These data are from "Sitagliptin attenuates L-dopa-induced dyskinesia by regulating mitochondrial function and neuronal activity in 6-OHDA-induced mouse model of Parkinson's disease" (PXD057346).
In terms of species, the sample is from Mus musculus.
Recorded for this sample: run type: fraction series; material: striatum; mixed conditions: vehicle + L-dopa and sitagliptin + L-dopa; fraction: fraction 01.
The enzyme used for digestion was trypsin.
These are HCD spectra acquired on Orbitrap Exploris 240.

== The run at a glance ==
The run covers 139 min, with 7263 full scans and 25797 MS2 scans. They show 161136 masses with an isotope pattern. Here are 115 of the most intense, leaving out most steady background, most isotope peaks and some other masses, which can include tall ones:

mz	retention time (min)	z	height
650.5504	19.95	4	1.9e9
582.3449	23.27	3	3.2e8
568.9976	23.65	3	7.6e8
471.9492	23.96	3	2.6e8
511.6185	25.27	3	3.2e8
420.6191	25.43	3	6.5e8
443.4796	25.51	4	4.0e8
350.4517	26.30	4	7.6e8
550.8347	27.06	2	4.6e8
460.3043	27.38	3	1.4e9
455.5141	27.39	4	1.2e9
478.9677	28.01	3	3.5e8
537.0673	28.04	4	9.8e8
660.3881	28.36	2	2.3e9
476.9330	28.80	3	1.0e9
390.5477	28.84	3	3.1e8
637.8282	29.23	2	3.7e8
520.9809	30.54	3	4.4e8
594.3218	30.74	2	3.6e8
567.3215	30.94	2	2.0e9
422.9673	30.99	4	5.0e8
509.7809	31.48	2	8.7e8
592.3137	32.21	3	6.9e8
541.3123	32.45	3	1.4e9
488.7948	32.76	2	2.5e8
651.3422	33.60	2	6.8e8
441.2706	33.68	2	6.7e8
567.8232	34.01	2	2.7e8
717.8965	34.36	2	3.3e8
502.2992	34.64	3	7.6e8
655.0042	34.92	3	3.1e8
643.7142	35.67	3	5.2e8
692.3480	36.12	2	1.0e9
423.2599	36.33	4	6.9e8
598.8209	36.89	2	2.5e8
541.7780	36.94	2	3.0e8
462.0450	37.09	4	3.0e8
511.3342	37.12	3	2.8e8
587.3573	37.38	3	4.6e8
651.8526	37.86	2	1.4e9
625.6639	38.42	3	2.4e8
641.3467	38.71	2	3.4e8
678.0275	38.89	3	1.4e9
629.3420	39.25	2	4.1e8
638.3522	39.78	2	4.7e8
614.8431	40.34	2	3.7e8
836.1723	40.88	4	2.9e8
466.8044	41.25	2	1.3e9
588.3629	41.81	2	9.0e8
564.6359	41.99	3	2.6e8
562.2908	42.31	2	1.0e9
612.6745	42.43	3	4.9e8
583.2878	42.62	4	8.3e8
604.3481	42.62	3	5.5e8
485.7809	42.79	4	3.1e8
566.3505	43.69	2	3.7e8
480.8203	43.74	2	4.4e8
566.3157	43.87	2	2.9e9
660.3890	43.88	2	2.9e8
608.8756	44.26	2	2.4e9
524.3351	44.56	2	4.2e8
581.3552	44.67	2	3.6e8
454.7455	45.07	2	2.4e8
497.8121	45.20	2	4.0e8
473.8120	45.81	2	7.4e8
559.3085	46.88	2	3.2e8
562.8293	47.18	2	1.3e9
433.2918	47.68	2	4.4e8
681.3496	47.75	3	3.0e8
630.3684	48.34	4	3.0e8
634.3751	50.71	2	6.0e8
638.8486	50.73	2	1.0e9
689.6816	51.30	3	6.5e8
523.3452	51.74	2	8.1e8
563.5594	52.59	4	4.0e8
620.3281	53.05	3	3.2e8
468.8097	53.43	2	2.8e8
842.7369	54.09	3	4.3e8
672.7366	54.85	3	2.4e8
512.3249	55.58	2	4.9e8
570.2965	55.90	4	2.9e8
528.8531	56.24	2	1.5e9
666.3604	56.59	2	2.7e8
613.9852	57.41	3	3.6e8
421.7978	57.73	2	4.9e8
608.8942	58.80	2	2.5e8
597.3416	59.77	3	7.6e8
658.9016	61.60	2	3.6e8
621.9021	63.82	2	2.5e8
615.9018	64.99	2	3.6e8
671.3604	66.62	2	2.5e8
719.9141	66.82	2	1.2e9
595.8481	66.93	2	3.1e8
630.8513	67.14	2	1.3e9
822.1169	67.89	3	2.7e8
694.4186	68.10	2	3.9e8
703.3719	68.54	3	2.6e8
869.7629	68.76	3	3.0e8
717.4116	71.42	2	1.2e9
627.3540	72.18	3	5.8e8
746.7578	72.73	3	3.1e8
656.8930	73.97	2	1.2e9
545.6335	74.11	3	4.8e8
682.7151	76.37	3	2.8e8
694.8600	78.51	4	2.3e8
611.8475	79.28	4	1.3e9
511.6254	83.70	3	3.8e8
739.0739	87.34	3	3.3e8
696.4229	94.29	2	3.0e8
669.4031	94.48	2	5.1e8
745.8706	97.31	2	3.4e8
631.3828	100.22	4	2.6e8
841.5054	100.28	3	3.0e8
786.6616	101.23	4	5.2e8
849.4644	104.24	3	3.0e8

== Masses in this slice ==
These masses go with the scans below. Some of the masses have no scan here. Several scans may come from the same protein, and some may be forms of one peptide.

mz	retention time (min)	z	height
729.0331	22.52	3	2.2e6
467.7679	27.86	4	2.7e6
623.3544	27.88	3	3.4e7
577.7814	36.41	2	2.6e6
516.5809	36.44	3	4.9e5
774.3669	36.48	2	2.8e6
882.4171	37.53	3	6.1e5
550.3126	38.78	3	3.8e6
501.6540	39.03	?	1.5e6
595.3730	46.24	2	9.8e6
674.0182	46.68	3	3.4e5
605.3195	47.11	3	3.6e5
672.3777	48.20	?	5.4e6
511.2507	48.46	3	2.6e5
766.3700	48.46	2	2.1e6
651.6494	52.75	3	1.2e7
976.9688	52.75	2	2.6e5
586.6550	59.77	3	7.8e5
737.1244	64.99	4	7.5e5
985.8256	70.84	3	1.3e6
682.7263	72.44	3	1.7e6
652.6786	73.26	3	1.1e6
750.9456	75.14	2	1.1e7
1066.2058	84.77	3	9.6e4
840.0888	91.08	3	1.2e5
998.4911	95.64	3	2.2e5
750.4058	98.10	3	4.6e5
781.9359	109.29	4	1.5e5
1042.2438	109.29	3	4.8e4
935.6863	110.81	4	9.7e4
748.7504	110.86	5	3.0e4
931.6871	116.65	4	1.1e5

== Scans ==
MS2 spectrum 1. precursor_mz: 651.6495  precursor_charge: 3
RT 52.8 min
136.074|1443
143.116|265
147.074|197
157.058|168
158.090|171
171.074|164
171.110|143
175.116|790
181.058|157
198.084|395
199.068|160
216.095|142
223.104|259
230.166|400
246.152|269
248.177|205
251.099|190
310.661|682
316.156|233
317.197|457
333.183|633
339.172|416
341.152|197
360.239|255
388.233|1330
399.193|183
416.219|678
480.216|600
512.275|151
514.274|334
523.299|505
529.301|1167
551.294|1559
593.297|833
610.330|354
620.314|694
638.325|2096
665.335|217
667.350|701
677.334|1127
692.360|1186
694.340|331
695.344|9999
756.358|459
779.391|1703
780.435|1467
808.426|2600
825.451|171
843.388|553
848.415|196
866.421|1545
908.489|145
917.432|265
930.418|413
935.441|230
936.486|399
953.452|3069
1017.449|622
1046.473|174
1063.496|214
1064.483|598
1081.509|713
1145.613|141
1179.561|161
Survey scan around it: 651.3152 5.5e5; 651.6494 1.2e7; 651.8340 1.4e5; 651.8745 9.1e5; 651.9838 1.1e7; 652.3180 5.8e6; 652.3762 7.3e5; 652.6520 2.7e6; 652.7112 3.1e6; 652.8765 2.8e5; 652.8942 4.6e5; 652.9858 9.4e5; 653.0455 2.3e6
Assignment: [+229.1629]-SAYSGLQSSSYLM[+15.9949]SAR [0.99]
Protein: Neurofilament light polypeptide (Nefl, P08551)
Peak assignments: 136.07 = immonium Y | 143.12 = GL-CO internal | 158.09 = y1-NH3 | 171.11 = GL internal | 175.12 = y1 | 198.08 = QS-H2O internal | 216.10 = QS internal | 223.10 = YS-CO internal | 230.17 = cleaved tag | 246.15 = y2 | 251.10 = YS internal | 316.16 = y3-NH3 | 317.20 = b1 | 333.18 = y3 | 360.24 = a2 | 388.23 = b2 | 416.22 = y4-CH4SO | 480.22 = y4 | 523.30 = a3 | 529.30 = y5-CH4SO | 551.29 = b3 | 593.30 = y5 | 610.33 = a4 | 620.31 = b4-H2O | 638.33 = b4 | 667.35 = a5 | 677.33 = b5-H2O | 692.36 = y6-CH4SO | 695.34 = b5 | 756.36 = y6 | 779.39 = y7-CH4SO | 780.44 = a6 | 808.43 = b6 | 843.39 = y7 | 866.42 = y8-CH4SO | 908.49 = a7 | 930.42 = y8 | 936.49 = b7 | 953.45 = y9-CH4SO | 1017.45 = y9 | 1081.51 = y10-CH4SO | 1179.56 = b10-H2O

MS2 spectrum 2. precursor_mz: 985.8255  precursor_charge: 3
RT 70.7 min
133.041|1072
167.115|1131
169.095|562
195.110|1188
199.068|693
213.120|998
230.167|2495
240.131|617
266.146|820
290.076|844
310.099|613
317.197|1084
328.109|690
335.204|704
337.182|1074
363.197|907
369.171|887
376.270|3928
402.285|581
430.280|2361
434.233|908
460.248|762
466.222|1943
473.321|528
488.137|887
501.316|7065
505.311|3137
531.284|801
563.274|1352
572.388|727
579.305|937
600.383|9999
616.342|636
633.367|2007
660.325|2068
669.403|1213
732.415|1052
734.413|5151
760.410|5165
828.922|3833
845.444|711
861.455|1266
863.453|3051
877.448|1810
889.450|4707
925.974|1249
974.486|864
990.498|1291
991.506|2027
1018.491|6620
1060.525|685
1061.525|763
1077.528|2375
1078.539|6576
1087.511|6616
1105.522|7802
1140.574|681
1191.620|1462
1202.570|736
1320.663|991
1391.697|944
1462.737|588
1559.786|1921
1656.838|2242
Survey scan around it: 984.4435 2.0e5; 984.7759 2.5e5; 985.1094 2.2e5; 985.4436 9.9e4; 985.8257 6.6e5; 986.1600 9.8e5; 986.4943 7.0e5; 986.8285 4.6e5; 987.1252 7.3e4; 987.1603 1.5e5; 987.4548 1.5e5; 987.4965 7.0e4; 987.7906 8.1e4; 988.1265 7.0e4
Assignment: [+229.1629]-SLAVC[+57.0215]EESPPPPAAEISQETQEK[+229.1629] [0.99]
Protein: R3H domain containing 1 (R3hdm1, E9Q9Q2)
Peak assignments: 133.04 = immonium C(cam) | 167.12 = PP-CO internal | 169.10 = PA internal | 195.11 = PP internal | 230.17 = cleaved tag | 240.13 = PAA internal | 266.15 = PPA internal | 290.08 = C[+57.0215]E internal | 317.20 = b1 | 337.18 = PPAA internal | 363.20 = PPPA internal | 369.17 = PAAE internal | 376.27 = y1 | 402.29 = a2 | 430.28 = b2 | 434.23 = PPPAA internal | 460.25 = PPPPA internal | 466.22 = PPAAE internal | 473.32 = a3 | 501.32 = b3 | 505.31 = y2 | 531.28 = PPPPAA internal | 563.27 = PPPAAE internal | 572.39 = a4 | 579.31 = PPAAEI internal | 600.38 = b4 | 616.34 = y3-NH3 | 633.37 = y3 | 732.42 = a5 | 734.41 = y4 | 760.41 = b5 | 828.92 = y13^2 | 845.44 = y5-H2O | 861.46 = a6 | 863.45 = y5 | 877.45 = y14^2 | 889.45 = b6 | 925.97 = y15^2 | 974.49 = y6-NH3 | 990.50 = a7 | 991.51 = y6 | 1018.49 = b7 | 1060.53 = y7-H2O | 1061.53 = y7-H2O 13C | 1077.53 = a8 | 1078.54 = y7 | 1087.51 = b8-H2O | 1105.52 = b8 | 1191.62 = y8 | 1202.57 = b9 | 1320.66 = y9 | 1391.70 = y10 | 1462.74 = y11 | 1559.79 = y12 | 1656.84 = y13

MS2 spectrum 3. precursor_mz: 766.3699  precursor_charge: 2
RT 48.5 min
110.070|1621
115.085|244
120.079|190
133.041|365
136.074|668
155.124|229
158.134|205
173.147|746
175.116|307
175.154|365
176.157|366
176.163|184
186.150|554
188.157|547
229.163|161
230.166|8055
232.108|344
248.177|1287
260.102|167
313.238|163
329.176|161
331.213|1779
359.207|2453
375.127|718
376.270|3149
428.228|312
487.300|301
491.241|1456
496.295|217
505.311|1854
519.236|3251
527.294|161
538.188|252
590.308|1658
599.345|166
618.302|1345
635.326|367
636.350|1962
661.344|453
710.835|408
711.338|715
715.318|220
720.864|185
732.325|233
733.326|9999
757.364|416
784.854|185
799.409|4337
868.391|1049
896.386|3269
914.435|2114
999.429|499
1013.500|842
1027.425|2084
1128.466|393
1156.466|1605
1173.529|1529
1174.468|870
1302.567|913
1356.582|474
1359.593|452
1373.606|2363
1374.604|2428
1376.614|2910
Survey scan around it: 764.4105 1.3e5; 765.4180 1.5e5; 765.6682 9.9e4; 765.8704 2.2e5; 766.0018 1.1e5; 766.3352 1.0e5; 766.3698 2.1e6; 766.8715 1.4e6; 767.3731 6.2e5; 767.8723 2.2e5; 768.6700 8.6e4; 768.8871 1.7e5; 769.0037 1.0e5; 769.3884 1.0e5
Assignment: [+229.1629]-EC[+57.0215]VDYMEK[+229.1629] [0.99]
Protein: RalA-binding protein 1 (Ralbp1, Q62172)
Peak assignments: 133.04 = immonium C(cam) | 136.07 = immonium Y | 230.17 = cleaved tag | 232.11 = C[+57.0215]V-CO internal | 260.10 = C[+57.0215]V internal | 331.21 = a1 | 359.21 = b1 | 375.13 = C[+57.0215]VD internal | 376.27 = y1 | 487.30 = y2-H2O | 491.24 = a2 | 505.31 = y2 | 519.24 = b2 | 538.19 = C[+57.0215]VDY internal | 590.31 = a3 | 618.30 = b3 | 636.35 = y3 | 715.32 = b4-H2O | 733.33 = b4 | 757.36 = prec-H2O^2 | 799.41 = y4 | 868.39 = a5 | 896.39 = b5 | 914.44 = y5 | 999.43 = a6 | 1013.50 = y6 | 1027.43 = b6 | 1128.47 = a7 | 1156.47 = b7 | 1173.53 = y7

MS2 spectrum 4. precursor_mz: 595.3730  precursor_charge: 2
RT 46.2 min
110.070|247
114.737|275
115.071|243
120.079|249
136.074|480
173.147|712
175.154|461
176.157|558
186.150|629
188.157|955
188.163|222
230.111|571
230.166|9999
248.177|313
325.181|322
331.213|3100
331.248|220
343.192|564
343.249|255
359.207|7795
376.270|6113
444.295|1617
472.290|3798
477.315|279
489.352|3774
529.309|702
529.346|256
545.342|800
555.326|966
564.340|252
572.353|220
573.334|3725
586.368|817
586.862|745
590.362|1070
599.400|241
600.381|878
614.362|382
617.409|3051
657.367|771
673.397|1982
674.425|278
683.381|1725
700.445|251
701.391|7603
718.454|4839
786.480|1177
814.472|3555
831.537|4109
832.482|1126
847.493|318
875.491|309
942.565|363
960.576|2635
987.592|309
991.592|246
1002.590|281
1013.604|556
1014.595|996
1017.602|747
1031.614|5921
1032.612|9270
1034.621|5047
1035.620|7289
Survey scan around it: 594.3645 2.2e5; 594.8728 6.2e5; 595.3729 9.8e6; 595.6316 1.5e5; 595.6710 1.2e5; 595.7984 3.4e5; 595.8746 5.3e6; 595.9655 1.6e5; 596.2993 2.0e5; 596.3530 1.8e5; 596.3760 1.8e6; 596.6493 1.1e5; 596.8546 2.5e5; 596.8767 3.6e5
Assignment: no peptide assigned

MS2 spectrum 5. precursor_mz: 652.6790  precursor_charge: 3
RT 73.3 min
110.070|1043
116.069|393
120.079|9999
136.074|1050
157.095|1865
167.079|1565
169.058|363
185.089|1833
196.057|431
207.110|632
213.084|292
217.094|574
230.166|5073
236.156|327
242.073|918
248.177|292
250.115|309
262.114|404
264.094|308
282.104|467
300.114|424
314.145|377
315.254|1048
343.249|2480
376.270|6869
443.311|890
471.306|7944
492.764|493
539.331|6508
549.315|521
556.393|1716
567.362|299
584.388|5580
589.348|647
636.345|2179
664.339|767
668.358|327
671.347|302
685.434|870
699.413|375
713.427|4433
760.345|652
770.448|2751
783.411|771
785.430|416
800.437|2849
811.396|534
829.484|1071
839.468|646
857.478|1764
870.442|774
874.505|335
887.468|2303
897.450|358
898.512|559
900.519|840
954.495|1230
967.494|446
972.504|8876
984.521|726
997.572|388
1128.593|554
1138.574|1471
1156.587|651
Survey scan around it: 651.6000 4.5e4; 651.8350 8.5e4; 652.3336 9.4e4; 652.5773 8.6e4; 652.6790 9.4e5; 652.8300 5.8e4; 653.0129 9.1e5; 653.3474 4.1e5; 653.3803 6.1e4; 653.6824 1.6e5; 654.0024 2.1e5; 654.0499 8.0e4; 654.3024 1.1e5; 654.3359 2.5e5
Assignment: [+229.1629]-LQIEGSDPSFNYK[+229.1629] [0.99]
Protein: Ankyrin repeat domain 50 (Ankrd50, F7BE84)
Peak assignments: 120.08 = immonium F | 136.07 = immonium Y | 157.10 = PS-CO internal | 167.08 = PS-H2O internal | 185.09 = PS internal | 213.08 = DP internal | 230.17 = cleaved tag | 262.11 = FN internal | 282.10 = SDP-H2O internal | 300.11 = SDP internal | 315.25 = a1 | 343.25 = b1 | 376.27 = y1 | 443.31 = a2 | 471.31 = b2 | 492.76 = y6^2 | 539.33 = y2 | 556.39 = a3 | 567.36 = b3-NH3 | 584.39 = b3 | 636.35 = y3-NH3 | 685.43 = a4 | 713.43 = b4 | 770.45 = b5 | 783.41 = y4-NH3 | 800.44 = y4 | 829.48 = a6 | 839.47 = b6-H2O | 857.48 = b6 | 870.44 = y5-NH3 | 887.47 = y5 | 954.50 = b7-H2O | 967.49 = y6-NH3 | 972.50 = b7 | 984.52 = y6 | 1128.59 = a9 | 1138.57 = b9-H2O | 1156.59 = b9

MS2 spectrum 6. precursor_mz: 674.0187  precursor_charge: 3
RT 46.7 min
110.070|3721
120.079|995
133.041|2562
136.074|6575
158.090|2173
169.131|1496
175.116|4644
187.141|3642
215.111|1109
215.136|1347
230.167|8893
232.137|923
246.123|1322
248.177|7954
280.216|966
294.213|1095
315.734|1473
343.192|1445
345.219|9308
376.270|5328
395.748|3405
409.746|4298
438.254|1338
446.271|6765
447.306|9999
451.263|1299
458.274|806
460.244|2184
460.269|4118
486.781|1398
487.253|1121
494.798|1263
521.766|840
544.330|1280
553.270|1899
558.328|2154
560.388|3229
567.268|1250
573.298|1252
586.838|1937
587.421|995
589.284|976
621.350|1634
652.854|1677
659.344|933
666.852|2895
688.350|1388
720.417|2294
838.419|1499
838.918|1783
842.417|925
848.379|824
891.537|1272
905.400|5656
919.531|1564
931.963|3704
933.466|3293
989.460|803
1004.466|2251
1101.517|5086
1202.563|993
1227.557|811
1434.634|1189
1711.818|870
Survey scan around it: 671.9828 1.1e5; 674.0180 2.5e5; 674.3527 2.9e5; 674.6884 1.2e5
Assignment: [+229.1629]-K[+229.1629]AC[+57.0215]TPVGC[+57.0215]VEDLGR [0.99]
Protein: 5-azacytidine-induced protein 2 (Azi2, Q9QYP6)
Peak assignments: 133.04 = immonium C(cam) | 158.09 = y1-NH3 | 175.12 = y1 | 215.11 = y2-NH3 | 230.17 = cleaved tag | 232.14 = y2 | 294.21 = b1^2 | 345.22 = y3 | 409.75 = b3^2 | 451.26 = b4-H2O^2 | 460.24 = y4 | 460.27 = b4^2 | 558.33 = b6^2 | 586.84 = b7^2 | 587.42 = b1 | 589.28 = y5 | 666.85 = b8^2 | 688.35 = y6 | 838.42 = b11^2 | 838.92 = b11^2 13C | 848.38 = y7 | 891.54 = a4 | 905.40 = y8 | 919.53 = b4 | 1004.47 = y9 | 1101.52 = y10 | 1202.56 = y11

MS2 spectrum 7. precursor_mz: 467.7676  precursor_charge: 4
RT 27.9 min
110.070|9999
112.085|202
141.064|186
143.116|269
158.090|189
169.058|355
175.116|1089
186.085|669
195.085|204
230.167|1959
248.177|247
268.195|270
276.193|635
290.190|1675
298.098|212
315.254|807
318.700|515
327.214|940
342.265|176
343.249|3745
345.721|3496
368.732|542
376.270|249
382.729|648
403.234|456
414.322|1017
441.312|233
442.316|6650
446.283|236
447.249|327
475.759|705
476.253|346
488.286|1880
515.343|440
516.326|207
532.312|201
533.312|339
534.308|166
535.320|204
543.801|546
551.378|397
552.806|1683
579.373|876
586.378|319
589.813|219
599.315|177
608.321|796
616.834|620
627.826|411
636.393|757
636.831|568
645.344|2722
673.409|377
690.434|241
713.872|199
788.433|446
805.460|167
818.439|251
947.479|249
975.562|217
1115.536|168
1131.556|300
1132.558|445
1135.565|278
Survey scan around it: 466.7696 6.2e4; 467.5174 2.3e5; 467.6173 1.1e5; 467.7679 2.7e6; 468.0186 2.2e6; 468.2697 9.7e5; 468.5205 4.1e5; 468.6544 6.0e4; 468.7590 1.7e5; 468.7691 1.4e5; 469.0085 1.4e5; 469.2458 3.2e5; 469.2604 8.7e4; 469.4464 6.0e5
Assignment: [+229.1629]-LVHGQEGLDSAK[+229.1629]R [0.99]
Protein: Tyrosine--tRNA ligase, mitochondrial (Yars2, Q8BYL4)
Peak assignments: 110.07 = immonium H | 112.09 = immonium R-NH3 | 158.09 = y1-NH3 | 175.12 = y1 | 186.09 = GQ internal | 195.09 = HG internal | 230.17 = cleaved tag | 290.19 = b3^2 | 315.25 = a1 | 318.70 = b4^2 | 343.25 = b1 | 345.72 = y4^2 | 382.73 = b5^2 | 403.23 = y5^2 | 414.32 = a2 | 442.32 = b2 | 447.25 = b6^2 | 475.76 = b7^2 | 476.25 = y11^3 | 488.29 = y7^2 | 515.34 = y2-NH3 | 516.33 = SAK[+229.1629] internal | 543.80 = y8-H2O^2 | 551.38 = a3 | 552.81 = y8^2 | 579.37 = b3 | 586.38 = y3-NH3 | 589.81 = b9^2 | 608.32 = y9-NH3^2 | 616.83 = y9^2 | 636.39 = b4 | 636.83 = y10-NH3^2 | 645.34 = y10^2 | 673.41 = y4-NH3 | 690.43 = y4 | 713.87 = y11^2 | 788.43 = y5-NH3 | 805.46 = y5 | 975.56 = y7

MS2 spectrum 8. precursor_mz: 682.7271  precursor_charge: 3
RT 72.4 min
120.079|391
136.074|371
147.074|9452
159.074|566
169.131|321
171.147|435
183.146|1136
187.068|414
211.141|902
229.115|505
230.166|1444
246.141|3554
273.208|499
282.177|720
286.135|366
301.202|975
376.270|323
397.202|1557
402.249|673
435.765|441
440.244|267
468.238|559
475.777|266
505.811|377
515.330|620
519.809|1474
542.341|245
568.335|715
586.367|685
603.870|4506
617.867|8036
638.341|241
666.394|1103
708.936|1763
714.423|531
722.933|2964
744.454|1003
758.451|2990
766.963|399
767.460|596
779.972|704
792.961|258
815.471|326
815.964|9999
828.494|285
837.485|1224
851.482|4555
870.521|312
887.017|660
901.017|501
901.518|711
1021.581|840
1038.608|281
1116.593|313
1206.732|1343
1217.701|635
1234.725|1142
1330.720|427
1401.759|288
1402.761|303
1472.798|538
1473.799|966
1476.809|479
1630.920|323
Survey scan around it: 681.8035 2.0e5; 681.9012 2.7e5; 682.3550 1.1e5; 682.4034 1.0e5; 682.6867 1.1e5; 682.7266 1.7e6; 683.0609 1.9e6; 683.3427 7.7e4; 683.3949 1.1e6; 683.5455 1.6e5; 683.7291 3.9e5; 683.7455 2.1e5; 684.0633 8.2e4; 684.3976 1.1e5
Assignment: [+229.1629]-ATLAQRPAPVPLAN[+0.9840]AVVQ [0.99]
Protein: MYG1 exonuclease (Myg1, Q9JK81)
Peak assignments: 147.07 = y1 | 159.07 = AN[+0.9840]-CO internal | 183.15 = PL-CO internal | 187.07 = AN[+0.9840] internal | 211.14 = PL internal | 229.12 = y2-NH3 | 230.17 = cleaved tag | 246.14 = y2 | 273.21 = a1 | 282.18 = PLA internal | 286.14 = N[+0.9840]AV internal | 301.20 = b1 | 397.20 = PLAN[+0.9840] internal | 402.25 = b2 | 435.77 = b6^2 | 468.24 = PLAN[+0.9840]A internal | 475.78 = b7-NH3^2 | 515.33 = b3 | 519.81 = b8^2 | 568.34 = b9^2 | 586.37 = b4 | 617.87 = b10^2 | 666.39 = b11^2 | 714.42 = b5 | 722.93 = b12^2 | 758.45 = b13^2 | 815.96 = b14^2 | 851.48 = b15^2 | 870.52 = b6 | 901.02 = b16^2 | 901.52 = b16^2 13C | 1021.58 = b8-NH3 | 1038.61 = b8 | 1206.73 = a10 | 1217.70 = b10-NH3 | 1234.73 = b10 | 1630.92 = b14

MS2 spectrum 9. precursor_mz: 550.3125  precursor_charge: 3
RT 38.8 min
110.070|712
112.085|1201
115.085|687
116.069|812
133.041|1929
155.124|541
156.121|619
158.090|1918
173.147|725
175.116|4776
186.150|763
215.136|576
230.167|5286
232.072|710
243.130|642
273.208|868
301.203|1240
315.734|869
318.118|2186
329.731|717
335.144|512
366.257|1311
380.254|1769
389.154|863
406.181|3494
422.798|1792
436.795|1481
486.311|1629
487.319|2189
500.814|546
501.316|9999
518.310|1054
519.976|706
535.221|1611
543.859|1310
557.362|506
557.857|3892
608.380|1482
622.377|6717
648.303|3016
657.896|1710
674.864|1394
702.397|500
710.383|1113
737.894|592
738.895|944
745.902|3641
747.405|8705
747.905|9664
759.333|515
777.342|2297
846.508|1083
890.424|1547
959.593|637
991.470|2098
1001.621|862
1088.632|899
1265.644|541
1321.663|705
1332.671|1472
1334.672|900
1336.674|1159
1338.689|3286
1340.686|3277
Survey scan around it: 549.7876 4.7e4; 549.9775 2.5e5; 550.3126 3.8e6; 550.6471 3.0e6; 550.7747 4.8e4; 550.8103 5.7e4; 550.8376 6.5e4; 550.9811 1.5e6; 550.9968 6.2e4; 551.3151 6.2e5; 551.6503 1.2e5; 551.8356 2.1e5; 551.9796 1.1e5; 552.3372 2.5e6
Assignment: [+229.1629]-AK[+229.1629]TLEIEAC[+57.0215]R [0.99]
Protein: Neurofilament light polypeptide (Nefl, P08551)
Peak assignments: 112.09 = immonium R-NH3 | 133.04 = immonium C(cam) | 158.09 = y1-NH3 | 175.12 = y1 | 215.14 = TL internal | 230.17 = cleaved tag | 232.07 = AC[+57.0215] internal | 243.13 = LE internal | 273.21 = a1 | 301.20 = b1 | 318.12 = y2-NH3 | 329.73 = b2^2 | 335.14 = y2 | 380.25 = b3^2 | 389.15 = y3-NH3 | 406.18 = y3 | 436.80 = b4^2 | 501.32 = b5^2 | 535.22 = y4 | 557.86 = b6^2 | 622.38 = b7^2 | 648.30 = y5 | 657.90 = b8^2 | 674.86 = y9^2 | 759.33 = y6-H2O | 777.34 = y6 | 890.42 = y7 | 991.47 = y8 | 1001.62 = b5

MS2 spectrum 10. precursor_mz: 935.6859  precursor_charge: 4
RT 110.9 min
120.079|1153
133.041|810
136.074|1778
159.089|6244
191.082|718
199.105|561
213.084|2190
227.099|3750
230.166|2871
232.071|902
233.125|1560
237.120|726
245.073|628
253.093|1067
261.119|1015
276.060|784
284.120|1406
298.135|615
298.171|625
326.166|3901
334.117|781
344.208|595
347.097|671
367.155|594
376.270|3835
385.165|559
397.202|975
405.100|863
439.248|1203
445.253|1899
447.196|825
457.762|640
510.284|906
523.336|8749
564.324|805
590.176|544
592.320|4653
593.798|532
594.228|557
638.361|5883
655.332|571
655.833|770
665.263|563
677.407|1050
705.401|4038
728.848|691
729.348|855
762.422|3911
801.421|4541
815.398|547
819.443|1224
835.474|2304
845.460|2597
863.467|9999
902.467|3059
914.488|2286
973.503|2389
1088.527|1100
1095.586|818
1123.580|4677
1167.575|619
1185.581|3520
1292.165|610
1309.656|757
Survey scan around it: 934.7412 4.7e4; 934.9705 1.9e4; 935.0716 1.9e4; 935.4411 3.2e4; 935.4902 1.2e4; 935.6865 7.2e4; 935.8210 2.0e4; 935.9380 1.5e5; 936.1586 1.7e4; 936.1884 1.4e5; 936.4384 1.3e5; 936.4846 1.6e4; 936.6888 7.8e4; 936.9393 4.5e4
Assignment: [+229.1629]-NTFIGTPYWM[+15.9949]APEVIAC[+57.0215]DENPDATYDFK[+229.1629] [0.99]
Protein: Traf2 and NCK-interacting protein kinase (Tnik, P83510)
Peak assignments: 120.08 = immonium F | 133.04 = immonium C(cam) | 136.07 = immonium Y | 159.09 = immonium W | 199.11 = TP internal | 213.08 = PD internal | 227.10 = PE internal | 230.17 = cleaved tag | 232.07 = AC[+57.0215] internal | 233.13 = PY-CO internal | 245.07 = DE internal | 261.12 = PY internal | 276.06 = C[+57.0215]D internal | 284.12 = PDA internal | 298.14 = APE internal | 326.17 = PEV internal | 334.12 = WM[+15.9949] internal | 344.21 = b1 | 347.10 = AC[+57.0215]D internal | 376.27 = y1 | 385.17 = PDAT internal | 397.20 = APEV internal | 405.10 = C[+57.0215]DE internal | 439.25 = PEVI internal | 445.25 = b2 | 447.20 = PYW internal | 510.28 = PEVIA internal | 523.34 = y2 | 564.32 = a3 | 592.32 = b3 | 594.23 = PYWM[+15.9949] internal | 638.36 = y3 | 665.26 = PYWM[+15.9949]A internal | 677.41 = a4 | 705.40 = b4 | 762.42 = b5 | 801.42 = y4 | 835.47 = a6 | 845.46 = b6-H2O | 863.47 = b6 | 902.47 = y5 | 973.50 = y6 | 1088.53 = y7 | 1095.59 = a8 | 1123.58 = b8 | 1167.58 = y8-H2O | 1185.58 = y8 | 1309.66 = b9

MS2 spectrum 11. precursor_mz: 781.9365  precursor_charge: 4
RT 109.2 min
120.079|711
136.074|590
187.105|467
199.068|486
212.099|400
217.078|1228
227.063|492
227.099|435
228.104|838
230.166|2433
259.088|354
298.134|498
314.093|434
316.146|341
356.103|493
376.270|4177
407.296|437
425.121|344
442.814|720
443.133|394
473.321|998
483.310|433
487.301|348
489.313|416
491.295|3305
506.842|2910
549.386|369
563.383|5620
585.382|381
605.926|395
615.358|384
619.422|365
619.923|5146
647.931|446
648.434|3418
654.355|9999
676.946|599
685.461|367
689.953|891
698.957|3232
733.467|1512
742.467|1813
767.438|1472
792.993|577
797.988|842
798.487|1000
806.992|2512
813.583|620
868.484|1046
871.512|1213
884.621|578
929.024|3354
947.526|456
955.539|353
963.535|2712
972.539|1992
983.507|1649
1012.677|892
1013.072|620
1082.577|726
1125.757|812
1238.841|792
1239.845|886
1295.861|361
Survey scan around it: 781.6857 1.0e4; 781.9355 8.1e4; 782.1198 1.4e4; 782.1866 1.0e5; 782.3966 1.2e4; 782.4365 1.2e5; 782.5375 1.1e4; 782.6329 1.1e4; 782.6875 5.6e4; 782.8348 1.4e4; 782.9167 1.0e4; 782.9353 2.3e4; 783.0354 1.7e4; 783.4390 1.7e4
Assignment: [+229.1629]-K[+229.1629]LLAQLLGTSEEDSVVDTIYDK[+229.1629] [0.99]
Protein: MYG1 exonuclease (Myg1, Q9JK81)
Peak assignments: 136.07 = immonium Y | 187.11 = SV internal | 199.07 = SE-H2O internal | 217.08 = SE internal | 230.17 = cleaved tag | 259.09 = EE internal | 298.13 = VDT-H2O internal | 316.15 = VDT internal | 376.27 = y1 | 407.30 = b3^2 | 442.81 = b4^2 | 491.30 = y2 | 506.84 = b5^2 | 563.38 = b6^2 | 619.92 = b7^2 | 648.43 = b8^2 | 654.36 = y3 | 689.95 = b9-H2O^2 | 698.96 = b9^2 | 733.47 = b10-H2O^2 | 742.47 = b10^2 | 767.44 = y4 | 797.99 = b11-H2O^2 | 798.49 = b11-NH3^2 | 806.99 = b11^2 | 813.58 = b3 | 868.48 = y5 | 871.51 = b12^2 | 884.62 = b4 | 929.02 = b13^2 | 963.54 = b14-H2O^2 | 972.54 = b14^2 | 983.51 = y6 | 1012.68 = b5 | 1013.07 = b15-H2O^2 | 1082.58 = y7 | 1125.76 = b6 | 1238.84 = b7 | 1239.85 = b7 13C | 1295.86 = b8

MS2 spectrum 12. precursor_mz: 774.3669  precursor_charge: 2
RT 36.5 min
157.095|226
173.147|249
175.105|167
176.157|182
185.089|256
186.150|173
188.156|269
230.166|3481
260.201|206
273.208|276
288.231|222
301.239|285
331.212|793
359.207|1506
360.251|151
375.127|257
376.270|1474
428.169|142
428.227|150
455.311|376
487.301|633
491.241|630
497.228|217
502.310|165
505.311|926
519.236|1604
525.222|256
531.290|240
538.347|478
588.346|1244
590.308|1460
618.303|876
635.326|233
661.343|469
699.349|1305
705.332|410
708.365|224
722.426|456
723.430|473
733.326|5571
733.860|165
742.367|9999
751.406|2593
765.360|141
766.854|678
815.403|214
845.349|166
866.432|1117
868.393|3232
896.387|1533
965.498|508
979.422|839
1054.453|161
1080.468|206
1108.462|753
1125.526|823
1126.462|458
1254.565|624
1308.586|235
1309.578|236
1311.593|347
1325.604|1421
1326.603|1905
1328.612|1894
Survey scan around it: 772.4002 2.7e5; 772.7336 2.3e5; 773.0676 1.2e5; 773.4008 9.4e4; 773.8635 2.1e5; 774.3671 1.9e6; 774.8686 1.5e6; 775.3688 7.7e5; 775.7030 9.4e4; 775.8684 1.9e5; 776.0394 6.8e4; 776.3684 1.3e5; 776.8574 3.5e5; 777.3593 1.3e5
Relative to scan 3, this peptide measures about 15.99 Da heavier. The peaks in common include scan 3's b1, b2, b3, b4, b5, y1 and y2. Shifted by that mass: that scan's y4 to 815.40.
Assignment: [+229.1629]-EC[+57.0215]VDYM[+15.9949]EK[+229.1629] [0.99]
Protein: RalA-binding protein 1 (Ralbp1, Q62172)
Peak assignments: 230.17 = cleaved tag | 331.21 = a1 | 359.21 = b1 | 375.13 = C[+57.0215]VD internal | 376.27 = y1 | 487.30 = y2-H2O | 491.24 = a2 | 505.31 = y2 | 519.24 = b2 | 588.35 = y3-CH4SO | 590.31 = a3 | 618.30 = b3 | 705.33 = a4 | 733.33 = b4 | 742.37 = prec-CH4SO^2 | 751.41 = y4-CH4SO | 765.36 = prec-H2O^2 | 815.40 = y4 | 866.43 = y5-CH4SO | 868.39 = a5 | 896.39 = b5 | 965.50 = y6-CH4SO | 979.42 = b6-CH4SO | 1108.46 = b7-CH4SO | 1125.53 = y7-CH4SO

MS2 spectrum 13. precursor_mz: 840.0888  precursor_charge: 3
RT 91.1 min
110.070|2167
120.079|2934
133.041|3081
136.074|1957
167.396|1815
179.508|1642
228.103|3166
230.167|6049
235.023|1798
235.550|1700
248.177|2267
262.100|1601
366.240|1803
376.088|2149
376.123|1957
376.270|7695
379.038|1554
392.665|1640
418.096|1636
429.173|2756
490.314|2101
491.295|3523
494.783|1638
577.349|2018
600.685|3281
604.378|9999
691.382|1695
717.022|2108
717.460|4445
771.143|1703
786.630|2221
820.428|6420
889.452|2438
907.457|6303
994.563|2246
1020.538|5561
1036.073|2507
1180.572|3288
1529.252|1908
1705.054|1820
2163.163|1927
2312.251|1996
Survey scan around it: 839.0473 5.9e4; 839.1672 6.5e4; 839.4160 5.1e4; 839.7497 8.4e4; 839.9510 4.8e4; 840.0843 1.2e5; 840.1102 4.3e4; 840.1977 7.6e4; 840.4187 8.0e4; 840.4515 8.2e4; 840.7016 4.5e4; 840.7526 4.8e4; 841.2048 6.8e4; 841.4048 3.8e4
Assignment: [+229.1629]-IFSQDSLC[+57.0215]SQENYIIDK[+229.1629] [0.99]
Protein: R3H domain containing 1 (R3hdm1, E9Q9Q2)
Peak assignments: 120.08 = immonium F | 133.04 = immonium C(cam) | 136.07 = immonium Y | 230.17 = cleaved tag | 376.12 = C[+57.0215]SQ internal | 376.27 = y1 | 490.31 = b2 | 491.30 = y2 | 577.35 = b3 | 604.38 = y3 | 717.46 = y4 | 820.43 = b5 | 889.45 = b6-H2O | 907.46 = b6 | 994.56 = y6 | 1020.54 = b7 | 1180.57 = b8

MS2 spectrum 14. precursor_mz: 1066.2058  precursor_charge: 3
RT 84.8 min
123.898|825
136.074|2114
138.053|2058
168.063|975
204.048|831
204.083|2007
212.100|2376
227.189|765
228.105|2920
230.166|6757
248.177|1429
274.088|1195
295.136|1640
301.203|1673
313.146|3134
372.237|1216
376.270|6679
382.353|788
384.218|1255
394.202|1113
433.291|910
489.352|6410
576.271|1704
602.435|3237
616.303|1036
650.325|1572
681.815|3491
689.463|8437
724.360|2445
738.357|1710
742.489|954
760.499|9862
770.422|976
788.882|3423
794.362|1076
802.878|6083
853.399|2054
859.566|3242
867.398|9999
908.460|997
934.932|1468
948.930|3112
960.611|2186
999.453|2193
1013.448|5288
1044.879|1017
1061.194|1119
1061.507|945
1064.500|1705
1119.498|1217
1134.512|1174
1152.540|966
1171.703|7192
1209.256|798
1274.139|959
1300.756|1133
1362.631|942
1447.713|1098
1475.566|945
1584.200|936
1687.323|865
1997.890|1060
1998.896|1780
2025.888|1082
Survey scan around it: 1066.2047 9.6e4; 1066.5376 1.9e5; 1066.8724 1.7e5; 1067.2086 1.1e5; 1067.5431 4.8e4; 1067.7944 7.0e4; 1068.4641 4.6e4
Assignment: [+229.1629]-AAYDREESPNLEEYEPNTVASLLK[+229.1629] [0.99]
Protein: RalA-binding protein 1 (Ralbp1, Q62172)
Peak assignments: 136.07 = immonium Y | 212.10 = PN internal | 230.17 = cleaved tag | 295.14 = PNT-H2O internal | 301.20 = b1 | 313.15 = PNT internal | 372.24 = b2 | 376.27 = y1 | 489.35 = y2 | 576.27 = b8^2 | 602.44 = y3 | 650.33 = b4 | 681.82 = b10^2 | 689.46 = y4 | 738.36 = b11^2 | 742.49 = y5-H2O | 760.50 = y5 | 794.36 = b12-NH3^2 | 802.88 = b12^2 | 859.57 = y6 | 867.40 = b13^2 | 948.93 = b14^2 | 960.61 = y7 | 1013.45 = b15^2 | 1064.50 = b7 | 1134.51 = b8-NH3 | 1171.70 = y9 | 1274.14 = y20^2 | 1300.76 = y10 | 1362.63 = b10 | 1997.89 = a15 | 1998.90 = a15 13C | 2025.89 = b15

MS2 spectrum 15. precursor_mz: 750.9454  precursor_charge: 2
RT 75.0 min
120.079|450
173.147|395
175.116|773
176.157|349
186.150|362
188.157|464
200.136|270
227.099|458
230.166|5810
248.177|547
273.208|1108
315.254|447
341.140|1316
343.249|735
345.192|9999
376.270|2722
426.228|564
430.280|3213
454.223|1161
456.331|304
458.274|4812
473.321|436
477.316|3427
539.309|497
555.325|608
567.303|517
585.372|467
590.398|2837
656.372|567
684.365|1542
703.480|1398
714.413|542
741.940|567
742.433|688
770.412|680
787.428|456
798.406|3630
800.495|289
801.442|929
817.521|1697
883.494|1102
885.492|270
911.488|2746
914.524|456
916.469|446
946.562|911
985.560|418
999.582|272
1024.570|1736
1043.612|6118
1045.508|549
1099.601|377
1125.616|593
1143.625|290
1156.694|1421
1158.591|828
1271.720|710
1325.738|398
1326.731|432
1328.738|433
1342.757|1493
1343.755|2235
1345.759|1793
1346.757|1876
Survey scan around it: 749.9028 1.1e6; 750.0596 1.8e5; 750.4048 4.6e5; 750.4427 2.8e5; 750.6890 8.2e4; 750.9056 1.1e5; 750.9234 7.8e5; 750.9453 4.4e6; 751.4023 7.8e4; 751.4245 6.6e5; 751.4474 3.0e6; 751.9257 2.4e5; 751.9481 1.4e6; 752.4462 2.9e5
Assignment: [+229.1629]-DLPENLLTK[+229.1629] [0.99]
Protein: RalA-binding protein 1 (Ralbp1, Q62172)
Peak assignments: 227.10 = PE internal | 230.17 = cleaved tag | 341.14 = PEN internal | 345.19 = b1 | 376.27 = y1 | 430.28 = a2 | 454.22 = LPEN internal | 458.27 = b2 | 477.32 = y2 | 555.33 = b3 | 567.30 = PENLL internal | 590.40 = y3 | 656.37 = a4 | 684.37 = b4 | 703.48 = y4 | 741.94 = prec-H2O^2 | 742.43 = prec-NH3^2 | 770.41 = a5 | 798.41 = b5 | 800.50 = y5-NH3 | 817.52 = y5 | 883.49 = a6 | 911.49 = b6 | 946.56 = y6 | 1024.57 = b7 | 1043.61 = y7 | 1125.62 = b8 | 1156.69 = y8

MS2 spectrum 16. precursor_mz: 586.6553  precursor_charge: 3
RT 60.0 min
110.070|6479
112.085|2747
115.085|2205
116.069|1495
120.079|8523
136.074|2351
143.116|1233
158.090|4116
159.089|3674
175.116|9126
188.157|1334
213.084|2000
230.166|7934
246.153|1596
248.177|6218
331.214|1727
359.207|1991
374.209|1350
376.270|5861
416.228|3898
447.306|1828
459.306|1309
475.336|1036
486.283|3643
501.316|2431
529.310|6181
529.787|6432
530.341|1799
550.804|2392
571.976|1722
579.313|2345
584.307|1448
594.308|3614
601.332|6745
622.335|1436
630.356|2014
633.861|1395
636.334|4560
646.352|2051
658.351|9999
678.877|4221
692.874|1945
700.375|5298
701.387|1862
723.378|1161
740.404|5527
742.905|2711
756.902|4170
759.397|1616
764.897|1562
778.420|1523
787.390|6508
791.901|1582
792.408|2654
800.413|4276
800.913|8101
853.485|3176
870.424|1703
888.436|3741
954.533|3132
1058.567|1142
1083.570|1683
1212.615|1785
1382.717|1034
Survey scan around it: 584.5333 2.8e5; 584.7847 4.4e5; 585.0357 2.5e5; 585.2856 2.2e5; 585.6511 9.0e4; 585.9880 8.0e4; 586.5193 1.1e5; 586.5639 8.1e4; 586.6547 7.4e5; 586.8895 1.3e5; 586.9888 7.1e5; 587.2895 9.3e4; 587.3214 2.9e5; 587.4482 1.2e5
Assignment: [+229.1629]-EGLEETLRNLQAR [0.99]
Protein: Neurofilament light polypeptide (Nefl, P08551)
Peak assignments: 112.09 = immonium R-NH3 | 158.09 = y1-NH3 | 175.12 = y1 | 230.17 = cleaved tag | 246.15 = y2 | 331.21 = a1 | 359.21 = b1 | 374.21 = y3 | 416.23 = b2 | 486.28 = y8^2 | 501.32 = a3 | 529.31 = b3 | 550.80 = y9^2 | 579.31 = b8^2 | 584.31 = y5-NH3 | 601.33 = y5 | 630.36 = a4 | 636.33 = b9^2 | 658.35 = b4 | 692.87 = b10^2 | 700.38 = y12^2 | 740.40 = y6-NH3 | 756.90 = b11^2 | 759.40 = a5 | 787.39 = b5 | 853.49 = y7-NH3 | 870.42 = b6-H2O | 888.44 = b6 | 954.53 = y8-NH3 | 1083.57 = y9-NH3 | 1212.62 = y10-NH3 | 1382.72 = y12-NH3

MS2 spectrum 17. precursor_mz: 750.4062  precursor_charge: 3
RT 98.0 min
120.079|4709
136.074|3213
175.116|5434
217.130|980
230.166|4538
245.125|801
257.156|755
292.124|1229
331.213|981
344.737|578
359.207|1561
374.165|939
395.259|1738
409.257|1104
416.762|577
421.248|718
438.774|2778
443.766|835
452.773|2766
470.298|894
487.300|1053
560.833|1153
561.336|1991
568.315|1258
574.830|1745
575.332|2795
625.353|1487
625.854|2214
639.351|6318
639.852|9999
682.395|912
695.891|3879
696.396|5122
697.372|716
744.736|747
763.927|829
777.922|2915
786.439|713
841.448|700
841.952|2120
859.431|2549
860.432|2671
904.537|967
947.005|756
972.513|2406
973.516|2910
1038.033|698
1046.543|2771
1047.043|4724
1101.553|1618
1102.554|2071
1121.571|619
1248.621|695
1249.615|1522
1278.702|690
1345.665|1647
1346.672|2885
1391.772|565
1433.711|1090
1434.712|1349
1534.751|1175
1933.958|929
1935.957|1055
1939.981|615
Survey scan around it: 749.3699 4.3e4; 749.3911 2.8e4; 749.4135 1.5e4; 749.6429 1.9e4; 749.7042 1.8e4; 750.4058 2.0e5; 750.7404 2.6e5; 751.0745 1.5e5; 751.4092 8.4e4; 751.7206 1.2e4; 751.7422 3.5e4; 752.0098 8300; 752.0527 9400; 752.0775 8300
Assignment: [+229.1629]-EK[+229.1629]TSPFELYQFFVR [0.99]
Protein: Tyrosine--tRNA ligase, mitochondrial (Yars2, Q8BYL4)
Peak assignments: 120.08 = immonium F | 136.07 = immonium Y | 175.12 = y1 | 217.13 = PF-CO internal | 230.17 = cleaved tag | 245.13 = PF internal | 257.16 = y2-NH3 | 292.12 = YQ internal | 331.21 = a1 | 359.21 = b1 | 374.17 = PFE internal | 409.26 = b3^2 | 421.25 = y3 | 443.77 = b4-H2O^2 | 452.77 = b4^2 | 568.32 = y4 | 574.83 = b6^2 | 639.35 = b7^2 | 695.89 = b8^2 | 696.40 = b8^2 13C | 744.74 = prec-NH3^3 | 841.45 = b10^2 | 859.43 = y6 | 860.43 = y6 13C | 904.54 = b4 | 972.51 = y7 | 973.52 = y7 13C | 1101.55 = y8 | 1102.55 = y8 13C | 1248.62 = y9 | 1345.67 = y10

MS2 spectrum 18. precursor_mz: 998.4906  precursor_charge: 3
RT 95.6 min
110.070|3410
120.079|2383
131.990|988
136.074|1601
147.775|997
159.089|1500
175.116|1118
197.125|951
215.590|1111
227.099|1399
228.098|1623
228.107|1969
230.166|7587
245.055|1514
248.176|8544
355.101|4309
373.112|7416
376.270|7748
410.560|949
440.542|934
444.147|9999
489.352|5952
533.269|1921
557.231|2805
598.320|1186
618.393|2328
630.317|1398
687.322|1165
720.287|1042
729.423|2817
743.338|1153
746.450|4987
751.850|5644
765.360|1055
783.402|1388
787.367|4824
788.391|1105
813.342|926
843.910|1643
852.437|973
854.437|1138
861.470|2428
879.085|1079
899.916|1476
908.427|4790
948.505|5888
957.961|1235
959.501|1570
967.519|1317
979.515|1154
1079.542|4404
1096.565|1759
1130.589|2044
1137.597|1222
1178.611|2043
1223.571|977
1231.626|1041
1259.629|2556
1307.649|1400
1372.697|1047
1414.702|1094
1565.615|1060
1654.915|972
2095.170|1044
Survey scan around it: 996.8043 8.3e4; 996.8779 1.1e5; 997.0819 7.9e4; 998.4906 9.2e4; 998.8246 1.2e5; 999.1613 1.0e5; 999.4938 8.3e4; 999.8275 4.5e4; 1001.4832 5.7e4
Assignment: [+229.1629]-C[+57.0215]TQ[-17.0265]ALYHSSIEALEVMSDQELK[+229.1629] [0.35]; else other [0.65]
Protein: Tyrosine--tRNA ligase, mitochondrial (Yars2, Q8BYL4), if the peptide is right
Peak assignments: 110.07 = immonium H | 136.07 = immonium Y | 230.17 = cleaved tag | 376.27 = y1 | 489.35 = y2 | 618.39 = y3 | 687.32 = b10^2 | 729.42 = y4-NH3 | 743.34 = b11-NH3^2 | 746.45 = y4 | 751.85 = b11^2 | 787.37 = b12^2 | 843.91 = b13^2 | 861.47 = y5 | 899.92 = b14-NH3^2 | 908.43 = b14^2 | 948.51 = y6 | 957.96 = b15^2 | 1079.54 = y7 | 1178.61 = y8 | 1307.65 = y9

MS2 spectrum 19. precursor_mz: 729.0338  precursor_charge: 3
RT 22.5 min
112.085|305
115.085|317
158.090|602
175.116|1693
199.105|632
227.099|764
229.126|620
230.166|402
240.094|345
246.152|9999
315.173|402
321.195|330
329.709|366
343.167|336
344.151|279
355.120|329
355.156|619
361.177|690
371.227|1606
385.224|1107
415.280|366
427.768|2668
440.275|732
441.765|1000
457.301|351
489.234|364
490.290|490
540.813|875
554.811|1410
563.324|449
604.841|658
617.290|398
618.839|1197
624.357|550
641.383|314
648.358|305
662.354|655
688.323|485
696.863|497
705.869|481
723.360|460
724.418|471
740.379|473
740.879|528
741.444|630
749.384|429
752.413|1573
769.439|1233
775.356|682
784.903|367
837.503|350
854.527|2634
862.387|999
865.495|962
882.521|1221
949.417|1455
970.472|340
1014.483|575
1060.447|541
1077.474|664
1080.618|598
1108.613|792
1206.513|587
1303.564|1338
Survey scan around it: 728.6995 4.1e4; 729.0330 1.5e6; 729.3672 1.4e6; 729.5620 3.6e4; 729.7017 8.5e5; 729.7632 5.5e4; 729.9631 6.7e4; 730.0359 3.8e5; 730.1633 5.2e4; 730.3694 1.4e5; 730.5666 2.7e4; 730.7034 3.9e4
Assignment: [+229.1629]-ARPSQLPEQSSSAQQN[+0.9840]AR [0.99]
Protein: a variant or close relative of Kinesin-like protein KIF2A (Kif2a, P28740)
Peak assignments: 112.09 = immonium R-NH3 | 158.09 = y1-NH3 | 175.12 = y1 | 199.11 = PE-CO internal | 227.10 = PE internal | 229.13 = y2-NH3 | 230.17 = cleaved tag | 246.15 = y2 | 321.20 = b4^2 | 343.17 = y3-H2O | 344.15 = y3-NH3 | 355.16 = PEQ internal | 361.18 = y3 | 385.22 = b5^2 | 440.28 = b2-NH3 | 441.77 = b6^2 | 457.30 = b2 | 489.23 = y4 | 490.29 = b7^2 | 554.81 = b8^2 | 617.29 = y5 | 618.84 = b9^2 | 624.36 = b4-NH3 | 641.38 = b4 | 662.35 = b10^2 | 688.32 = y6 | 696.86 = b11-H2O^2 | 705.87 = b11^2 | 723.36 = prec-NH3^3 | 740.38 = b12-H2O^2 | 740.88 = b12-H2O^2 13C | 741.44 = a5 | 749.38 = b12^2 | 752.41 = b5-NH3 | 769.44 = b5 | 775.36 = y7 | 784.90 = b13^2 | 854.53 = a6 | 862.39 = y8 | 865.50 = b6-NH3 | 882.52 = b6 | 949.42 = y9 | 970.47 = b16^2 | 1060.45 = y10-NH3 | 1077.47 = y10 | 1080.62 = a8 | 1108.61 = b8 | 1206.51 = y11 | 1303.56 = y12

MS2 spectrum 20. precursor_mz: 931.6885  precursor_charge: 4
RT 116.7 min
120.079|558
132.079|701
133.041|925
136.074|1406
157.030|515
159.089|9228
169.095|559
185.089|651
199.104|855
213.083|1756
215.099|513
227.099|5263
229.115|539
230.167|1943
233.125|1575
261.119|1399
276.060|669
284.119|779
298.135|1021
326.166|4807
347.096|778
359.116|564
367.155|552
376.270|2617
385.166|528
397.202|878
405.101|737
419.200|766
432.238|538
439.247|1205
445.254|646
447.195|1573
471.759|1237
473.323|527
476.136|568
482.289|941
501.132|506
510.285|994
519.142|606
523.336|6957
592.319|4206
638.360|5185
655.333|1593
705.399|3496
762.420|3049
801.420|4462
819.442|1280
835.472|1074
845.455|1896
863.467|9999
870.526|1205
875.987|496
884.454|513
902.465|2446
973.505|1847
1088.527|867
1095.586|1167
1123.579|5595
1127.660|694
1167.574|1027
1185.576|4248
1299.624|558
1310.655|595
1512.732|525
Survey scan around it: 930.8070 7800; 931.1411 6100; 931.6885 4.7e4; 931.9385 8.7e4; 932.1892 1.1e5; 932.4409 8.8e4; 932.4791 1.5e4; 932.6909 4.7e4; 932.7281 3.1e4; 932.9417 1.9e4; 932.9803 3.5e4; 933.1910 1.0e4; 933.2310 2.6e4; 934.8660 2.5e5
Relative to scan 10, this peptide measures about 15.99 Da lighter. The peaks in common include that scan's y1, y2, y3, y4, y5, y6, y7 and y8.
Assignment: [+229.1629]-NTFIGTPYWMAPEVIAC[+57.0215]DENPDATYDFK[+229.1629] [0.99]
Protein: Traf2 and NCK-interacting protein kinase (Tnik, P83510)
Peak assignments: 120.08 = immonium F | 133.04 = immonium C(cam) | 136.07 = immonium Y | 159.09 = immonium W | 169.10 = AP internal | 185.09 = PD-CO internal | 199.10 = TP internal | 213.08 = PD internal | 227.10 = PE internal | 229.12 = EV internal | 230.17 = cleaved tag | 233.13 = PY-CO internal | 261.12 = PY internal | 276.06 = C[+57.0215]D internal | 284.12 = PDA internal | 298.14 = APE internal | 326.17 = PEV internal | 347.10 = AC[+57.0215]D internal | 359.12 = DEN internal | 376.27 = y1 | 385.17 = PDAT internal | 397.20 = APEV internal | 405.10 = C[+57.0215]DE internal | 439.25 = PEVI internal | 445.25 = b2 | 447.20 = PYW internal | 476.14 = AC[+57.0215]DE internal | 510.29 = PEVIA internal | 519.14 = C[+57.0215]DEN internal | 523.34 = y2 | 592.32 = b3 | 638.36 = y3 | 705.40 = b4 | 762.42 = b5 | 801.42 = y4 | 835.47 = a6 | 845.46 = b6-H2O | 863.47 = b6 | 884.45 = y5-H2O | 902.47 = y5 | 973.51 = y6 | 1088.53 = y7 | 1095.59 = a8 | 1123.58 = b8 | 1167.57 = y8-H2O | 1185.58 = y8 | 1299.62 = y9

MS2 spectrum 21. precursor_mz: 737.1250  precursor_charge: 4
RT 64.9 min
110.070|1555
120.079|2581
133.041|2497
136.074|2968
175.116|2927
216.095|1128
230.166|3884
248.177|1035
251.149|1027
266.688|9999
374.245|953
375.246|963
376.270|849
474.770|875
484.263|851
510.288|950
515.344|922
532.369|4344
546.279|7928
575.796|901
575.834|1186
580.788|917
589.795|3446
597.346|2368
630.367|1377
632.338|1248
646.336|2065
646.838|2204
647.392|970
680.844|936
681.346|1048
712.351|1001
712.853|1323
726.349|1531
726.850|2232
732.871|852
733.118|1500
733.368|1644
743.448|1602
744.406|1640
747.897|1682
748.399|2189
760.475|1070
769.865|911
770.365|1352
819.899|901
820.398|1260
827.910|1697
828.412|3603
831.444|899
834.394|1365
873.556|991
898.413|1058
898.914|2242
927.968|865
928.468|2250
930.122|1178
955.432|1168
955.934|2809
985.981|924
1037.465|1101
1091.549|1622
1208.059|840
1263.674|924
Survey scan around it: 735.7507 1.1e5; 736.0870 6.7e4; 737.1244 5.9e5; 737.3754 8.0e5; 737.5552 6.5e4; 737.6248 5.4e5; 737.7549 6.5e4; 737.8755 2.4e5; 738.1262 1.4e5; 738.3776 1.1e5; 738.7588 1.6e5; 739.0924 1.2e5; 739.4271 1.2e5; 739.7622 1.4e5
Assignment: [+229.1629]-DRIFSQDSLC[+57.0215]SQENYIIDK[+229.1629]R [0.99]
Protein: R3H domain containing 1 (R3hdm1, E9Q9Q2)
Peak assignments: 120.08 = immonium F | 133.04 = immonium C(cam) | 136.07 = immonium Y | 175.12 = y1 | 216.10 = SQ internal | 230.17 = cleaved tag | 251.15 = b2^2 | 266.69 = y2^2 | 484.26 = b2-NH3 | 515.34 = y2-NH3 | 532.37 = y2 | 546.28 = b7^2 | 575.83 = y7^2 | 580.79 = b8-H2O^2 | 589.80 = b8^2 | 597.35 = b3-NH3 | 630.37 = y3-NH3 | 646.34 = b9^2 | 646.84 = b9^2 13C | 647.39 = y3 | 726.35 = b10^2 | 726.85 = b10^2 13C | 732.87 = prec-NH3^4 | 733.12 = prec-NH3^4 13C | 733.37 = prec-NH3^4 13C2 | 743.45 = y4-NH3 | 744.41 = b4-NH3 | 747.90 = y10^2 | 748.40 = y10^2 13C | 760.48 = y4 | 769.87 = b11^2 | 770.37 = b11^2 13C | 827.91 = y11^2 | 831.44 = b5-NH3 | 873.56 = y5 | 898.41 = b13^2 | 898.91 = b13^2 13C | 927.97 = y13^2 | 955.43 = b14^2 | 1091.55 = b7

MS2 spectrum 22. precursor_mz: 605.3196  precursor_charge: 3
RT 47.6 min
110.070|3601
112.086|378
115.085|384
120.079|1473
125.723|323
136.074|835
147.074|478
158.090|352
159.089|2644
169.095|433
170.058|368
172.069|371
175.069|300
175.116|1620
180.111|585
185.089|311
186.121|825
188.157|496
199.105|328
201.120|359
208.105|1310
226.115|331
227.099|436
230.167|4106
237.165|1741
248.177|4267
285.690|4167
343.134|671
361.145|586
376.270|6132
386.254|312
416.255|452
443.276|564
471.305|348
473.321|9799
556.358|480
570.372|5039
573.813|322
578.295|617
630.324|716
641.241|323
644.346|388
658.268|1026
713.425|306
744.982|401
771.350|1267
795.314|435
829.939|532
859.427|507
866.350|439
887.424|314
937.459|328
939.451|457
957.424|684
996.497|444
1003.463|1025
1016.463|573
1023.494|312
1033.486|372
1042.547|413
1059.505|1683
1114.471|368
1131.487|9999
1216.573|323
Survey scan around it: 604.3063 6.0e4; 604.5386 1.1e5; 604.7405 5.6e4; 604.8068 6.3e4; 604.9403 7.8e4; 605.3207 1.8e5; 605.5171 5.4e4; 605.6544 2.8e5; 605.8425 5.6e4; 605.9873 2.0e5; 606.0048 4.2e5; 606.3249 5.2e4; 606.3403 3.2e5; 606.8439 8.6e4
Assignment: SSWLRQEEDIPPK[+229.1629] [0.99]
Protein: Traf2 and NCK-interacting protein kinase (Tnik, P83510)
Peak assignments: 112.09 = immonium R-NH3 | 147.07 = a2 | 159.09 = immonium W | 175.07 = b2 | 230.17 = cleaved tag | 237.17 = y2^2 | 285.69 = y3^2 | 343.13 = b3-H2O | 361.15 = b3 | 376.27 = y1 | 473.32 = y2 | 570.37 = y3 | 630.32 = b5 | 859.43 = a7 | 887.42 = b7 | 1016.46 = b8 | 1114.47 = b9-NH3 | 1131.49 = b9

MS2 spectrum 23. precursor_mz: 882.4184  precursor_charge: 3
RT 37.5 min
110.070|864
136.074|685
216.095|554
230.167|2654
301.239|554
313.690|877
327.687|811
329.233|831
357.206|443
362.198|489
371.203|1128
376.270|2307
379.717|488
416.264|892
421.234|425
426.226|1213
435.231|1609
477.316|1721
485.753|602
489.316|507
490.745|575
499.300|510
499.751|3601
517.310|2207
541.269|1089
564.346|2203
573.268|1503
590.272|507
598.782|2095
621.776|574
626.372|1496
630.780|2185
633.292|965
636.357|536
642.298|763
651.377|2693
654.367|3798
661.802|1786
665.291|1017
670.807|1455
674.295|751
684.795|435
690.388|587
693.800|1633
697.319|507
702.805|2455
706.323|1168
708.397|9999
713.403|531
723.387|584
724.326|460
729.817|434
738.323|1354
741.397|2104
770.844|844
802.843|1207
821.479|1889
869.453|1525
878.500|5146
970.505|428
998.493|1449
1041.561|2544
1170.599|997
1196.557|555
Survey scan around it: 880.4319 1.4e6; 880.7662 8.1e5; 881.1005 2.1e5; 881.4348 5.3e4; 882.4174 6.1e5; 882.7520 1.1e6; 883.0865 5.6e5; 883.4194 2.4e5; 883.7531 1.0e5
Assignment: [+229.1629]-VSTHSQEM[+15.9949]DSGAEYGIGSSTK[+229.1629] [0.99]
Protein: Traf2 and NCK-interacting protein kinase (Tnik, P83510)
Peak assignments: 110.07 = immonium H | 136.07 = immonium Y | 216.10 = SQ internal | 230.17 = cleaved tag | 301.24 = a1 | 327.69 = b4^2 | 329.23 = b1 | 362.20 = b5-H2O^2 | 371.20 = b5^2 | 376.27 = y1 | 416.26 = b2 | 426.23 = b6-H2O^2 | 435.23 = b6^2 | 477.32 = y2 | 489.32 = a3 | 490.75 = b7-H2O^2 | 499.30 = b3-H2O | 499.75 = b7^2 | 517.31 = b3 | 564.35 = y3 | 573.27 = b8^2 | 621.78 = b9-H2O^2 | 626.37 = a4 | 630.78 = b9^2 | 636.36 = b4-H2O | 651.38 = y4 | 654.37 = b4 | 665.29 = b10-H2O^2 | 674.30 = b10^2 | 690.39 = y5-H2O | 693.80 = b11-H2O^2 | 702.81 = b11^2 | 708.40 = y5 | 713.40 = a5 | 723.39 = b5-H2O | 729.82 = b12-NH3^2 | 738.32 = b12^2 | 741.40 = b5 | 802.84 = b13^2 | 821.48 = y6 | 869.45 = b6 | 878.50 = y7 | 970.51 = a7 | 998.49 = b7 | 1041.56 = y8 | 1170.60 = y9 | 1196.56 = b9-CH4SO

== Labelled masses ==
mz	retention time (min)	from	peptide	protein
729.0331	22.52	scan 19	[+229.1629]-ARPSQLPEQSSSAQQN[+0.9840]AR	a variant or close relative of Kif2a
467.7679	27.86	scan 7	[+229.1629]-LVHGQEGLDSAK[+229.1629]R	Yars2
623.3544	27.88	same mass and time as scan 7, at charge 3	[+229.1629]-LVHGQEGLDSAK[+229.1629]R	Yars2
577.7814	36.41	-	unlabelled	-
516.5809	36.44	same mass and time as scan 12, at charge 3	[+229.1629]-EC[+57.0215]VDYM[+15.9949]EK[+229.1629]	Ralbp1
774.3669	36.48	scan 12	[+229.1629]-EC[+57.0215]VDYM[+15.9949]EK[+229.1629]	Ralbp1
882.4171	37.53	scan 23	[+229.1629]-VSTHSQEM[+15.9949]DSGAEYGIGSSTK[+229.1629]	Tnik
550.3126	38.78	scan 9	[+229.1629]-AK[+229.1629]TLEIEAC[+57.0215]R	Nefl
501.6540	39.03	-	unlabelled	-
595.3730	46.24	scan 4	unlabelled	-
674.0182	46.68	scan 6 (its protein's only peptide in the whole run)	[+229.1629]-K[+229.1629]AC[+57.0215]TPVGC[+57.0215]VEDLGR	Azi2 (rests on one peptide)
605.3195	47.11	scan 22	SSWLRQEEDIPPK[+229.1629]	Tnik
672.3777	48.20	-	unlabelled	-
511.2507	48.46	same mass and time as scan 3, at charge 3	[+229.1629]-EC[+57.0215]VDYMEK[+229.1629]	Ralbp1
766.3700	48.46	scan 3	[+229.1629]-EC[+57.0215]VDYMEK[+229.1629]	Ralbp1
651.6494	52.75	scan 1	[+229.1629]-SAYSGLQSSSYLM[+15.9949]SAR	Nefl
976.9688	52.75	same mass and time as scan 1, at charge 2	[+229.1629]-SAYSGLQSSSYLM[+15.9949]SAR	Nefl
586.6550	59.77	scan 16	[+229.1629]-EGLEETLRNLQAR	Nefl
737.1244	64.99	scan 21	[+229.1629]-DRIFSQDSLC[+57.0215]SQENYIIDK[+229.1629]R	R3hdm1
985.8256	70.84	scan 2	[+229.1629]-SLAVC[+57.0215]EESPPPPAAEISQETQEK[+229.1629]	R3hdm1
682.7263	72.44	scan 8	[+229.1629]-ATLAQRPAPVPLAN[+0.9840]AVVQ	Myg1
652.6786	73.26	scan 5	[+229.1629]-LQIEGSDPSFNYK[+229.1629]	Ankrd50
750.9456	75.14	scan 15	[+229.1629]-DLPENLLTK[+229.1629]	Ralbp1
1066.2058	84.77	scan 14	[+229.1629]-AAYDREESPNLEEYEPNTVASLLK[+229.1629]	Ralbp1
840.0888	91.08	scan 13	[+229.1629]-IFSQDSLC[+57.0215]SQENYIIDK[+229.1629]	R3hdm1
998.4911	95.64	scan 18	[+229.1629]-C[+57.0215]TQ[-17.0265]ALYHSSIEALEVMSDQELK[+229.1629] (only a guess)	Yars2, if the peptide is right
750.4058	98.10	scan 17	[+229.1629]-EK[+229.1629]TSPFELYQFFVR	Yars2
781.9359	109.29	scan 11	[+229.1629]-K[+229.1629]LLAQLLGTSEEDSVVDTIYDK[+229.1629]	Myg1
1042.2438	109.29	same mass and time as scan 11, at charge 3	[+229.1629]-K[+229.1629]LLAQLLGTSEEDSVVDTIYDK[+229.1629]	Myg1
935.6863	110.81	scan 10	[+229.1629]-NTFIGTPYWM[+15.9949]APEVIAC[+57.0215]DENPDATYDFK[+229.1629]	Tnik
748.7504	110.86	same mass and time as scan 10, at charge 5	[+229.1629]-NTFIGTPYWM[+15.9949]APEVIAC[+57.0215]DENPDATYDFK[+229.1629]	Tnik
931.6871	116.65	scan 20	[+229.1629]-NTFIGTPYWMAPEVIAC[+57.0215]DENPDATYDFK[+229.1629]	Tnik

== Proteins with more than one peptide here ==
- Scans 1, 9 and 16: 3 peptides of Neurofilament light polypeptide (Nefl, P08551). These scans cover residues 165-177, 315-324 and 423-438 of its 543 residues.
- Scans 2, 13 and 21: 3 peptides of R3H domain containing 1 (R3hdm1, E9Q9Q2). These scans cover residues 81-103 and 295-314 of its 1135 residues.
- Scans 3, 12, 14 and 15: 3 peptides of RalA-binding protein 1 (Ralbp1, Q62172). These scans cover residues 215-222, 245-268 and 273-281 of its 648 residues.
- Scans 7 and 17: 2 peptides of Tyrosine--tRNA ligase, mitochondrial (Yars2, Q8BYL4). These scans cover residues 290-303 and 351-363 of its 472 residues. Scan 18 may belong here too.
- Scans 8 and 11: 2 peptides of MYG1 exonuclease (Myg1, Q9JK81). These scans cover residues 141-162 and 363-380 of its 380 residues.
- Scans 10, 20, 22 and 23: 3 peptides of Traf2 and NCK-interacting protein kinase (Tnik, P83510). These scans cover residues 186-213, 630-642 and 913-933 of its 1323 residues.